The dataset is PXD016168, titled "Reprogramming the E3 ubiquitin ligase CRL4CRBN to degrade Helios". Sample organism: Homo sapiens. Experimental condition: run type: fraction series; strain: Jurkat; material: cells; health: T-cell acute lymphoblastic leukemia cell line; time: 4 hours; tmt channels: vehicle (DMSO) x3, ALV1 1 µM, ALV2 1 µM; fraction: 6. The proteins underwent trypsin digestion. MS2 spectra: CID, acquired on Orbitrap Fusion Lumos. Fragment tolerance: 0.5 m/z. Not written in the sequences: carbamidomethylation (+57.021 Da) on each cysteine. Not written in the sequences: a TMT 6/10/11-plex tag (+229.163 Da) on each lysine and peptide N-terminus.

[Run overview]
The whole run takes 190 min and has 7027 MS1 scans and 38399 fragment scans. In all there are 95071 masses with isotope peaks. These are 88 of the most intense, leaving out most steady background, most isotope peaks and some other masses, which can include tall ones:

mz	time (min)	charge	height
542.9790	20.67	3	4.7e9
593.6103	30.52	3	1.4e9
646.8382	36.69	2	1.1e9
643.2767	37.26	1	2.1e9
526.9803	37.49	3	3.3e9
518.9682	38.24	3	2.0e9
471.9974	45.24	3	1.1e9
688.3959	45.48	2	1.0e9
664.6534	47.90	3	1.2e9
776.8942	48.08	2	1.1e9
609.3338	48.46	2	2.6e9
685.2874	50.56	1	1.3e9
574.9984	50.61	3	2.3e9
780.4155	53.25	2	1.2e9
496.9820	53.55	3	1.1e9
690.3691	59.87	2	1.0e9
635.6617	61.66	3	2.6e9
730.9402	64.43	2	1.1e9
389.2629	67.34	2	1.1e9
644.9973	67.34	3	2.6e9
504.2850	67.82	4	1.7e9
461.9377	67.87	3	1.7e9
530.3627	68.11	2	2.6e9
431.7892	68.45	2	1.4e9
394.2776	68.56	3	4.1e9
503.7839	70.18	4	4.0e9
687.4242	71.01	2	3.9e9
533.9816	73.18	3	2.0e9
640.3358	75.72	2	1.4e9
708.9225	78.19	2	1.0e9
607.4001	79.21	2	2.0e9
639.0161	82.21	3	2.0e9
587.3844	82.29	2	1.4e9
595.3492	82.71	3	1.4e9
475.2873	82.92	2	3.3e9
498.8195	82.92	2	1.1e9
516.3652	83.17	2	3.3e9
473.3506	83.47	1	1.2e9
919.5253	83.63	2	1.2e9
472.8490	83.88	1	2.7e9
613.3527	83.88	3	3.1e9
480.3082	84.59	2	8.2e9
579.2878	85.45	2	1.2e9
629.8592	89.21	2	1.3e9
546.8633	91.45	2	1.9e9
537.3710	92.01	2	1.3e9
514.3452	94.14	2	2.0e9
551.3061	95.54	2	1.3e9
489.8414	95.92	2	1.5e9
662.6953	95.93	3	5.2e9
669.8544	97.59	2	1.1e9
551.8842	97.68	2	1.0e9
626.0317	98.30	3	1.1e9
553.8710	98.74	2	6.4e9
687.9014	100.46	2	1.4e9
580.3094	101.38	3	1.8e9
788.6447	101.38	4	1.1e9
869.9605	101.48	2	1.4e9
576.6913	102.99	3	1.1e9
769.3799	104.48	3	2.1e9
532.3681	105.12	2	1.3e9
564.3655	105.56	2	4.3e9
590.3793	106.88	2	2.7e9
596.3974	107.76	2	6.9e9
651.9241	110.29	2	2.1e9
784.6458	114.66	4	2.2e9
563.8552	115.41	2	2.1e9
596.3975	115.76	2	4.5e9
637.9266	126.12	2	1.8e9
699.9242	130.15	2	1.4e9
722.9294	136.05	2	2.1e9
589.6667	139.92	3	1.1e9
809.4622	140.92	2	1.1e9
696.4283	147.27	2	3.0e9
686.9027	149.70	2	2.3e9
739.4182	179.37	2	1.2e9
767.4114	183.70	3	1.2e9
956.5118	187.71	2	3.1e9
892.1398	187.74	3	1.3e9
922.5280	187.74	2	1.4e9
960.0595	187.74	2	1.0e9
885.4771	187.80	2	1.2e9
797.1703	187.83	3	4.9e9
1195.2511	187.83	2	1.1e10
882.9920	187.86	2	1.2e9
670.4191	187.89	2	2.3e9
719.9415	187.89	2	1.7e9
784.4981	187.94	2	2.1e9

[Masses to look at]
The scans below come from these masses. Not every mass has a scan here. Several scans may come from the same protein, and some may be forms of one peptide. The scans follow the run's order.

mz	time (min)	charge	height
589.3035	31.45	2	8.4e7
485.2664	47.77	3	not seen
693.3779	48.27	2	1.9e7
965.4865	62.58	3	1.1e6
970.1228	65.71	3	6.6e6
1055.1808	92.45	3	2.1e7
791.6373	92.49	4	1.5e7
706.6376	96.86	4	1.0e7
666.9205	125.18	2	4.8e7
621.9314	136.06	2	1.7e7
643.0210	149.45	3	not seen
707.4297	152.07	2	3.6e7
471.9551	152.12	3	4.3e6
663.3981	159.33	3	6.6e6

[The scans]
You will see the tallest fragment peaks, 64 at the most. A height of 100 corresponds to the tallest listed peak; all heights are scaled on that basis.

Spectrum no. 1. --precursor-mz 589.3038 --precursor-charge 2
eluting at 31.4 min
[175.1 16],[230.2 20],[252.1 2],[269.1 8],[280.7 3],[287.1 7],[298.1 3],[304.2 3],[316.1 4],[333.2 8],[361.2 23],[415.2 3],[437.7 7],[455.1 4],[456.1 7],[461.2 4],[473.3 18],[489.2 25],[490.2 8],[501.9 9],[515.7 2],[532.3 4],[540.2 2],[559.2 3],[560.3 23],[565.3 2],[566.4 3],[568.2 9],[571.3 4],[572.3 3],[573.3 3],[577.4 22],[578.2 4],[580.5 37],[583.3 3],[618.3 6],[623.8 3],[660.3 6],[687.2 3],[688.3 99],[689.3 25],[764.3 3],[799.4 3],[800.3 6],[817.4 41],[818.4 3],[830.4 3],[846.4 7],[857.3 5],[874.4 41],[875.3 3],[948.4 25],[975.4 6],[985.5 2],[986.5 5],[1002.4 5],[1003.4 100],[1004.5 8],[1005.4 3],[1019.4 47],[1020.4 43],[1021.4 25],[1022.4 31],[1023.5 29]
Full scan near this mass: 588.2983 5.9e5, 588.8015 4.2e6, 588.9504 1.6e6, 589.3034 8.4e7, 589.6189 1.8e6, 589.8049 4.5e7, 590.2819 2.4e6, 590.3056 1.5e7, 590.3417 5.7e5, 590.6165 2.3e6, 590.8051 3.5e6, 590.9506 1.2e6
Putative peptide: MQAQWER
Confidence: confident
Protein: Scaffold attachment factor B1 (SAFB, Q15424)
What each peak is: 175.1 y1; 287.1 y2-17; 304.2 y2; 333.2 a1; 361.2 b1; 461.2 a2; 473.3 y3-17; 489.2 b2; 490.2 y3; 532.3 a3; 560.3 b3; 580.5 precursor-18^2; 618.3 y4; 660.3 a4; 688.3 b4; 689.3 y5; 799.4 y6-18; 800.3 y6-17; 817.4 y6; 818.4 y6+i; 846.4 a5; 857.3 b5-17; 874.4 b5; 875.3 b5+i; 985.5 b6-18; 986.5 b6-17; 1003.4 b6; 1004.5 b6+i

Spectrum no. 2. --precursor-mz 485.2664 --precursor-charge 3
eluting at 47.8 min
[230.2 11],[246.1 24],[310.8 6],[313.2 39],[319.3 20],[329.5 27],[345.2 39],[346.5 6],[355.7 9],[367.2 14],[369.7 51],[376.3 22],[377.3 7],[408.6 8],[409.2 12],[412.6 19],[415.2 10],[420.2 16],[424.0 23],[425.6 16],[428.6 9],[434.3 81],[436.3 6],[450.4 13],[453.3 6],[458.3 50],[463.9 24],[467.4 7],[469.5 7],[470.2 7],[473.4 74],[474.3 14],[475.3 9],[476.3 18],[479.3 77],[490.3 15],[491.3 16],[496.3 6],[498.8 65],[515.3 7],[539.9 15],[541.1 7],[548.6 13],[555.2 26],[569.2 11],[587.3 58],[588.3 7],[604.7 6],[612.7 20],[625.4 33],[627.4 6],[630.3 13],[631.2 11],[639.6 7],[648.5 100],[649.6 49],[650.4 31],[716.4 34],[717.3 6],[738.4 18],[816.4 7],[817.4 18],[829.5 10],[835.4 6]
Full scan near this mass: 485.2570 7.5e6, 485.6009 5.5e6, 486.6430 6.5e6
Putative peptide: HEELEELVAR
Confidence: confident
Protein: Serine palmitoyltransferase 2 (SPTLC2, O15270)
What each peak is: 246.1 y2; 313.2 b3^2; 345.2 y3; 367.2 b1; 369.7 b4^2; 415.2 y7^2; 434.3 b5^2; 458.3 y4; 479.3 precursor-18^3; 496.3 b2; 498.8 b6^2; 555.2 b7^2; 587.3 y5; 588.3 y5+i; 625.4 b3; 716.4 y6; 717.3 y6+i; 738.4 b4; 829.5 y7

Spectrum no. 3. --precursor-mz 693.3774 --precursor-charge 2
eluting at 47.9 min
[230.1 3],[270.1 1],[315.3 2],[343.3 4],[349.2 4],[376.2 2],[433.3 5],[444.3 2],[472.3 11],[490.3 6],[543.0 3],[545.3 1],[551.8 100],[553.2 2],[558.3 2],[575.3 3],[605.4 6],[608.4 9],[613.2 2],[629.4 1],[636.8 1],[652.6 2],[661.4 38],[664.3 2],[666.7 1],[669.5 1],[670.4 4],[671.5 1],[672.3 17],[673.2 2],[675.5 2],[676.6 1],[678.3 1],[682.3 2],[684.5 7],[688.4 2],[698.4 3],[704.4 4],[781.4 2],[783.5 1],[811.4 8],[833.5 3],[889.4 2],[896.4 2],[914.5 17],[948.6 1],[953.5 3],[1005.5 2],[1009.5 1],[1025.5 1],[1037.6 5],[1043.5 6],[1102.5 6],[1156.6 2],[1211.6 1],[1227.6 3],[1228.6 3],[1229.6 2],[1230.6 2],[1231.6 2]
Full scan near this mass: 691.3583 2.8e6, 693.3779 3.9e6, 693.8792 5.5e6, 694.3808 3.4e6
Putative peptide: IEPEIPESSR
Confidence: confident
Protein: Tastin (TROAP, Q12815)
What each peak is: 315.3 a1; 343.3 b1; 349.2 y3; 444.3 a2; 472.3 b2; 575.3 y5; 684.5 precursor-18^2; 698.4 b4; 811.4 b5; 896.4 y8-18; 914.5 y8; 1037.6 b7; 1043.5 y9; 1211.6 b9

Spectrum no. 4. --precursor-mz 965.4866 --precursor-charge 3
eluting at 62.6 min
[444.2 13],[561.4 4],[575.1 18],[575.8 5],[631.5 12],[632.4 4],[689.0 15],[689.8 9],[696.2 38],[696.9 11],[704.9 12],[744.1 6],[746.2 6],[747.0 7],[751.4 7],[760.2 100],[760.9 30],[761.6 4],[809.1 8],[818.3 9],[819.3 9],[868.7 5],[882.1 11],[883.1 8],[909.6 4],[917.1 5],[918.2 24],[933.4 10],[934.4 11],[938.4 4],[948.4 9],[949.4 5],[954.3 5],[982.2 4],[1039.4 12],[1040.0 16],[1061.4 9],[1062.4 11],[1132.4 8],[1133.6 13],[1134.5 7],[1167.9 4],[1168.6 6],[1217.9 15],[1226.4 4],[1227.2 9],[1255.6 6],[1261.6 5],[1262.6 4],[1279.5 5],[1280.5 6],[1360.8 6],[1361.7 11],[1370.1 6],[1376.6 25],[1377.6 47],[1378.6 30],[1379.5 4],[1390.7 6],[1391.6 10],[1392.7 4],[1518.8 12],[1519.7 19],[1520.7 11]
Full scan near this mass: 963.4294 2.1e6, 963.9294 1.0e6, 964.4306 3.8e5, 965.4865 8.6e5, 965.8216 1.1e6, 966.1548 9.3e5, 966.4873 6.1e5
Putative peptide: KEESSELEQPFAQDTSSVGPDR
Confidence: confident
Protein: Scaffold attachment factor B1 (SAFB, Q15424) (or a close relative)
What each peak is: 444.2 y4; 575.1 b6^2; 631.5 b7^2 or y12-18^2; 689.0 y13^2; 696.2 b8^2; 760.2 b9^2; 818.3 y8; 882.1 b11^2; 933.4 y9; 938.4 y17^2; 1039.4 b14^2; 1061.4 y10; 1132.4 y11; 1226.4 b18^2; 1279.5 y12; 1360.8 b21^2; 1376.6 y13; 1390.7 b8; 1518.8 b9

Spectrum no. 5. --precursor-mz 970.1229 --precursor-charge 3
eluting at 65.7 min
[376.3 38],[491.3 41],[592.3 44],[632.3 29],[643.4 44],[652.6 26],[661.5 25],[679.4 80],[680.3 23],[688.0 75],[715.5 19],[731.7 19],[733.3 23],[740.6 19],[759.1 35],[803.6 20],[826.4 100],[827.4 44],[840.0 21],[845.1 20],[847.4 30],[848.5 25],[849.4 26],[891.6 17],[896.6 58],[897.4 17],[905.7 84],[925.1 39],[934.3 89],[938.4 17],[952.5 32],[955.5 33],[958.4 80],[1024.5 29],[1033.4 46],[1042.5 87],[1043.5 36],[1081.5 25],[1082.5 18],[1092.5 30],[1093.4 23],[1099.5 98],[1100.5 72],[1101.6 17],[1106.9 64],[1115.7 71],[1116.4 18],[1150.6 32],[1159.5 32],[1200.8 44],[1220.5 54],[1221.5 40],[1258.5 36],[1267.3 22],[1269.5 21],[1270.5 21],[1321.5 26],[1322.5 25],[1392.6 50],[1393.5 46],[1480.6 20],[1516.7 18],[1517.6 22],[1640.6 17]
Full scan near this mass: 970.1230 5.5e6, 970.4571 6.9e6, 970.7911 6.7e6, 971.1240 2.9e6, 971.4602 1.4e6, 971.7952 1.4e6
Putative peptide: DESATNSGTGATASCGLGSEFSTDK
Confidence: confident
Protein: G patch domain-containing protein 8 (GPATCH8, Q9UKJ3)
What each peak is: 376.3 y1; 491.3 y2; 592.3 y3; 632.3 b4; 661.5 b12^2; 679.4 y4; 680.3 y4+i; 688.0 b13-18^2; 715.5 y11^2; 733.3 b5; 740.6 b14^2; 759.1 y12^2; 826.4 y5; 827.4 y5+i; 840.0 b16-18^2; 845.1 y14^2; 847.4 b6; 849.4 b16^2; 905.7 b17^2; 934.3 b18^2 or b7; 938.4 y6-17; 955.5 y6; 1024.5 y7-18; 1042.5 y7; 1043.5 y7+i; 1081.5 y8-18; 1092.5 b9; 1093.4 b9+i; 1099.5 y8; 1100.5 y8+i; 1115.7 b21^2; 1220.5 b11; 1221.5 b11+i; 1267.3 b24^2; 1269.5 y10; 1321.5 b12; 1322.5 b12+i; 1392.6 b13; 1393.5 b13+i; 1516.7 y12

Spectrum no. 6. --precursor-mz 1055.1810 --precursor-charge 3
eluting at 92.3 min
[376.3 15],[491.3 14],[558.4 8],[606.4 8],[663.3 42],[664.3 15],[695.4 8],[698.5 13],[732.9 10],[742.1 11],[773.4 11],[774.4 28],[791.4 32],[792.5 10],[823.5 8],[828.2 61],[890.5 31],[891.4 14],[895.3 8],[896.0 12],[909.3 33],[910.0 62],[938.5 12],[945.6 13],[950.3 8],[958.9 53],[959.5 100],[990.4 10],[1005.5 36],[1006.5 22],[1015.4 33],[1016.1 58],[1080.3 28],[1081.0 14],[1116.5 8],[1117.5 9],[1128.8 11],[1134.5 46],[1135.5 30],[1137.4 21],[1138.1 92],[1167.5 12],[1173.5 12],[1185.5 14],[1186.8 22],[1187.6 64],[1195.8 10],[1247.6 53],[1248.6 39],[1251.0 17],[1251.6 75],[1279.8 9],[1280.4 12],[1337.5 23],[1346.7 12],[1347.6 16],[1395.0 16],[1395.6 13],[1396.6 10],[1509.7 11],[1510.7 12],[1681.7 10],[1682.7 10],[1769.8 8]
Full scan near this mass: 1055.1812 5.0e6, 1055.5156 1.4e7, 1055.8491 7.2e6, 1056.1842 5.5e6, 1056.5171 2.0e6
Putative peptide: TVQHQDCSPLSGDYVIEDVQGDDK
Confidence: confident
Protein: eEF1A lysine and N-terminal methyltransferase (METTL13, Q8N6R0)
What each peak is: 376.3 y1; 491.3 y2; 558.4 b3; 606.4 y3; 663.3 y4; 664.3 y4+i; 695.4 b4; 698.5 b10^2; 742.1 b11^2; 773.4 y5-18; 774.4 y5-17; 791.4 y5; 792.5 y5+i; 823.5 b5; 828.2 b13^2; 890.5 y6; 891.4 y6+i; 909.3 b14^2; 938.5 b6; 958.9 b15^2; 990.4 y16^2; 1005.5 y7; 1006.5 y7+i; 1015.4 b16^2; 1080.3 b17^2; 1116.5 y8-18; 1117.5 y8-17; 1134.5 y8; 1135.5 y8+i; 1137.4 b18^2; 1167.5 b8-18; 1185.5 b8; 1247.6 y9; 1248.6 y9+i; 1251.0 b20^2; 1279.8 b21^2; 1337.5 b22^2; 1346.7 y10; 1395.0 b23^2; 1395.6 b10; 1396.6 b10+i; 1509.7 y11; 1510.7 y11+i; 1681.7 y13; 1682.7 y13+i

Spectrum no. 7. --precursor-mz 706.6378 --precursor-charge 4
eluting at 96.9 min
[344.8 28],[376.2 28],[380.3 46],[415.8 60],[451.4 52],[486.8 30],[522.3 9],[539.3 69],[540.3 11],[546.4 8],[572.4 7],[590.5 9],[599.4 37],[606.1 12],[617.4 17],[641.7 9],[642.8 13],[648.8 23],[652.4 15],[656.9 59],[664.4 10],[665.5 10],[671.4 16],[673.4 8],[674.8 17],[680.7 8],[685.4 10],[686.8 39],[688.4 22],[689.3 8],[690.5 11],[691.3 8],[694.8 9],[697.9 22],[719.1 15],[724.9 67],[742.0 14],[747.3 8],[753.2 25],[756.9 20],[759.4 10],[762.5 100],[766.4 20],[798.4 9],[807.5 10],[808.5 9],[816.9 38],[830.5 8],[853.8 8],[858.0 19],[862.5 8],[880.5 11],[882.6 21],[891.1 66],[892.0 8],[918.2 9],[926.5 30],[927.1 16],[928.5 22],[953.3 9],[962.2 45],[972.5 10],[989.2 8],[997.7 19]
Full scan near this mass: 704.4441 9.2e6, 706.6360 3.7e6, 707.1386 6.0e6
Putative peptide: SSAAAAAAAAAGQIHHVTQNGGLYK
Confidence: confident
Protein: Serine palmitoyltransferase 2 (SPTLC2, O15270)
What each peak is: 376.2 y1; 522.3 y2-17 or b11^2; 539.3 y2; 540.3 y2+i; 546.4 b4; 572.4 b17^3; 617.4 b5; 652.4 y3; 671.4 b14^2; 673.4 y10^2; 686.8 b20^3; 688.4 b6; 689.3 b6+i; 724.9 b22^3; 742.0 y11^2; 759.4 b7; 762.5 b23^3; 766.4 y5; 798.4 y12^2; 816.9 b24^3; 830.5 b8; 858.0 b17^2; 880.5 y6; 891.1 y14^2; 926.5 y15^2; 962.2 y16^2; 972.5 b10 or b19^2; 997.7 y17^2

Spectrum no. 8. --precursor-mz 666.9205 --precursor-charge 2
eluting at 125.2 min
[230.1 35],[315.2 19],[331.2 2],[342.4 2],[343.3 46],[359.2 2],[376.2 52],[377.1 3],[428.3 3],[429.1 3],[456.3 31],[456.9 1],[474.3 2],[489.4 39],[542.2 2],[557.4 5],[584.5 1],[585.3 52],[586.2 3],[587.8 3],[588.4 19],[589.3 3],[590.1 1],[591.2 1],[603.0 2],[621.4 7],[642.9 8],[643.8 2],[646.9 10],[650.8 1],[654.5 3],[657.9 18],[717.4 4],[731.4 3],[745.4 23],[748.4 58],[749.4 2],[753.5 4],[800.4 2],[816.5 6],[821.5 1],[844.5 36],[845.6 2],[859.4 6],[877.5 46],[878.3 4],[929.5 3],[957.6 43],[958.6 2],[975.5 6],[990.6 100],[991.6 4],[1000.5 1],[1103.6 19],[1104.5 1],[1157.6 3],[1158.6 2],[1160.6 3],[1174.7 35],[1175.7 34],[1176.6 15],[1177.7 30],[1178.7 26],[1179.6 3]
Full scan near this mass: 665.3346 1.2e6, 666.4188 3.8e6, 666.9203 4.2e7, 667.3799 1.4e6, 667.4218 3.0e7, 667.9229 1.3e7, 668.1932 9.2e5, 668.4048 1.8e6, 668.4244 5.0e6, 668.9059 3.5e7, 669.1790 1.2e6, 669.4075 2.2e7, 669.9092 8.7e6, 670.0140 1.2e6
Putative peptide: ILECVIK
Confidence: confident
Protein: Kinetochore-associated protein NSL1 homolog (NSL1, Q96IY1)
What each peak is: 315.2 a1; 343.3 b1; 376.2 y1; 377.1 y1+i; 428.3 a2; 456.3 b2; 489.4 y2; 557.4 a3; 585.3 b3; 586.2 b3+i; 588.4 y3; 589.3 y3+i; 657.9 precursor-18^2; 717.4 a4; 731.4 y4-17; 745.4 b4; 748.4 y4; 749.4 y4+i; 816.5 a5; 844.5 b5; 845.6 b5+i; 859.4 y5-18; 877.5 y5; 878.3 y5+i; 929.5 a6; 957.6 b6; 958.6 b6+i; 990.6 y6; 991.6 y6+i

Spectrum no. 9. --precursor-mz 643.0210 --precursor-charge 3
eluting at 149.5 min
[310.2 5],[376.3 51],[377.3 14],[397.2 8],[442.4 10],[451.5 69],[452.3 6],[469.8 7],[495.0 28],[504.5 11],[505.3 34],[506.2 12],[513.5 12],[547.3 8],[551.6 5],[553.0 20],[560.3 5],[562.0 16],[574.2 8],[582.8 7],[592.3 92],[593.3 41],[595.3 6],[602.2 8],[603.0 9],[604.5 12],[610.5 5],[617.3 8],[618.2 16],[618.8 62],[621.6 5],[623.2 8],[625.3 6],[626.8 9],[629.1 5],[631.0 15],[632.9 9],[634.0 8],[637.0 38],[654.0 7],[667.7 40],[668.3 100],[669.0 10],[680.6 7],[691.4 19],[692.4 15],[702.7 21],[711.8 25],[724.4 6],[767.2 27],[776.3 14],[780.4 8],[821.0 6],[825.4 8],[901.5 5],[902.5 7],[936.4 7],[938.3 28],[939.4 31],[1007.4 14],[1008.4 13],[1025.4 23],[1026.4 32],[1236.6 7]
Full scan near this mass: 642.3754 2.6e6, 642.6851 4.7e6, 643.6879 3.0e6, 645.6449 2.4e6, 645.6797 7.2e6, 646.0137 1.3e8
Putative peptide: M[+15.9949]QGEKGMQGEK at M+1
Confidence: confident
Protein: Alpha-protein kinase 3 (ALPK3, Q96L96)
What each peak is: 376.3 y1; 505.3 y2 or b2; 618.8 b7^2 or y7^2; 637.0 precursor-18^3; 691.4 b4; 711.8 y9^2 or b9^2; 776.3 b10^2; 1236.6 b7

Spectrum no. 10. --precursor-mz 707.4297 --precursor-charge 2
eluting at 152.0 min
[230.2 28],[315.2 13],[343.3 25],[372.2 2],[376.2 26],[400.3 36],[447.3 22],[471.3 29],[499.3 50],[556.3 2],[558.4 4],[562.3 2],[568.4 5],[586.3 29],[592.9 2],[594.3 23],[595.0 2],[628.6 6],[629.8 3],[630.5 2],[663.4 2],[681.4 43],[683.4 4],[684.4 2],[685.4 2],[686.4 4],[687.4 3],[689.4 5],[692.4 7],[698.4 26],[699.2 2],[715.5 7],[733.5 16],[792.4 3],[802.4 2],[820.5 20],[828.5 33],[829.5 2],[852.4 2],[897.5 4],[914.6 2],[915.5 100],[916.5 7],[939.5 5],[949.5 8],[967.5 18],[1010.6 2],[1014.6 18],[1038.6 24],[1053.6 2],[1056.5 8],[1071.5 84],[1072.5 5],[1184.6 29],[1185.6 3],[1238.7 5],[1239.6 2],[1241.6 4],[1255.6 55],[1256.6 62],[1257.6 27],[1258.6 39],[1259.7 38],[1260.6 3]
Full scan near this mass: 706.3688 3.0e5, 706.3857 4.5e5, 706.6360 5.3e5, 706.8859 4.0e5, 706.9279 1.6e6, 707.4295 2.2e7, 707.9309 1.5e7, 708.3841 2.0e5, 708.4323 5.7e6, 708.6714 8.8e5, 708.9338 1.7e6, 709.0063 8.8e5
Putative peptide: LGVSFSFAK
Confidence: confident
Protein: G patch domain-containing protein 8 (GPATCH8, Q9UKJ3)
What each peak is: 315.2 a1; 343.3 b1; 372.2 a2; 376.2 y1; 400.3 b2; 447.3 y2; 471.3 a3; 499.3 b3; 558.4 a4; 568.4 b4-18; 586.3 b4; 594.3 y3; 663.4 y4-18; 681.4 y4; 698.4 precursor-18^2; 715.5 b5-18; 733.5 b5; 792.4 a6; 802.4 b6-18; 820.5 b6; 828.5 y5; 829.5 y5+i; 897.5 y6-18; 915.5 y6; 916.5 y6+i; 939.5 a7; 949.5 b7-18; 967.5 b7; 1010.6 a8; 1014.6 y7; 1038.6 b8; 1053.6 y8-18; 1071.5 y8; 1072.5 y8+i

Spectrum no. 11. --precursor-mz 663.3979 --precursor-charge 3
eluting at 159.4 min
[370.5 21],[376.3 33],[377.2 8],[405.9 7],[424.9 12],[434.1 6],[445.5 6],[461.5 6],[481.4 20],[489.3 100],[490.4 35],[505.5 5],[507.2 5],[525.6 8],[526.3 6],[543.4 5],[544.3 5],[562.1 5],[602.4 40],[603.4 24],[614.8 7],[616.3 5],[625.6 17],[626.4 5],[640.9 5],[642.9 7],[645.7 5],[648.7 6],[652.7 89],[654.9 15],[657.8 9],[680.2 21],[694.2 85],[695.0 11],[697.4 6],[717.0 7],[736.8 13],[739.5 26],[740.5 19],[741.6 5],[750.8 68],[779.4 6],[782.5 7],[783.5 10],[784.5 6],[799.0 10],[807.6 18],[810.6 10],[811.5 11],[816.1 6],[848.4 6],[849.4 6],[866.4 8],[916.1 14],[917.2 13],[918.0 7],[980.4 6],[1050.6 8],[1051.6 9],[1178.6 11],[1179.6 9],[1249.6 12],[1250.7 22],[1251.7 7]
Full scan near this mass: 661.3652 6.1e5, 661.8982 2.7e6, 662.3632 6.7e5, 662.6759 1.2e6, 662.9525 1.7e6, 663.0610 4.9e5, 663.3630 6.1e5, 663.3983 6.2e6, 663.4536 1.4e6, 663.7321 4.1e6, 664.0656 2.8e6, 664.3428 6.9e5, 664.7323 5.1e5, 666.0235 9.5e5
Putative peptide: YLCISLAQAHILK
Confidence: confident
Protein: eEF1A lysine and N-terminal methyltransferase (METTL13, Q8N6R0)
What each peak is: 370.5 y4^2; 376.3 y1; 377.2 y1+i; 405.9 y5^2; 481.4 b6-18^2; 489.3 y2; 505.5 y7^2; 602.4 y3; 616.3 b9-18^2; 625.6 b9^2; 694.2 b10^2; 739.5 y4; 750.8 b11^2; 779.4 b4; 810.6 y5; 848.4 b5-18; 866.4 b5; 1050.6 b7; 1178.6 b8; 1179.6 b8+i; 1249.6 b9

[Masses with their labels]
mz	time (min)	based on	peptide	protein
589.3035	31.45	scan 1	MQAQWER	SAFB
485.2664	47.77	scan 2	HEELEELVAR	SPTLC2
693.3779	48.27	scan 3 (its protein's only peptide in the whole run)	IEPEIPESSR	TROAP (rests on one peptide)
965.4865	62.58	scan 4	KEESSELEQPFAQDTSSVGPDR	SAFB (or a close relative)
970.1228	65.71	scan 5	DESATNSGTGATASCGLGSEFSTDK	GPATCH8
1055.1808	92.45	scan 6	TVQHQDCSPLSGDYVIEDVQGDDK	METTL13
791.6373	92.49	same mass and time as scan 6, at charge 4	TVQHQDCSPLSGDYVIEDVQGDDK	METTL13
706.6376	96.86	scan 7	SSAAAAAAAAAGQIHHVTQNGGLYK	SPTLC2
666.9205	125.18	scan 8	ILECVIK	NSL1
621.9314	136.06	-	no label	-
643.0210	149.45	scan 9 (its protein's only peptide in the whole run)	M[+15.9949]QGEKGMQGEK at M+1	ALPK3 (rests on one peptide)
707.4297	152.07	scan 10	LGVSFSFAK	GPATCH8
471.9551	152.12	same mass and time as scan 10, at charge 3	LGVSFSFAK	GPATCH8
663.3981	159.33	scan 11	YLCISLAQAHILK	METTL13

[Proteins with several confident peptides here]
- Scans 1 and 4: 2 peptides of Scaffold attachment factor B1 (SAFB, Q15424). These scans cover residues 231-252 and 633-639 of its 915 residues. 1 of the peptides could also come from a close relative.
- Scans 2 and 7: 2 peptides of Serine palmitoyltransferase 2 (SPTLC2, O15270). These scans cover residues 32-56 and 216-225 of its 562 residues.
- Scans 5 and 10: 2 peptides of G patch domain-containing protein 8 (GPATCH8, Q9UKJ3). These scans cover residues 233-257 and 298-306 of its 1502 residues.
- Scans 6 and 11: 2 peptides of eEF1A lysine and N-terminal methyltransferase (METTL13, Q8N6R0). These scans cover residues 156-168 and 385-408 of its 699 residues.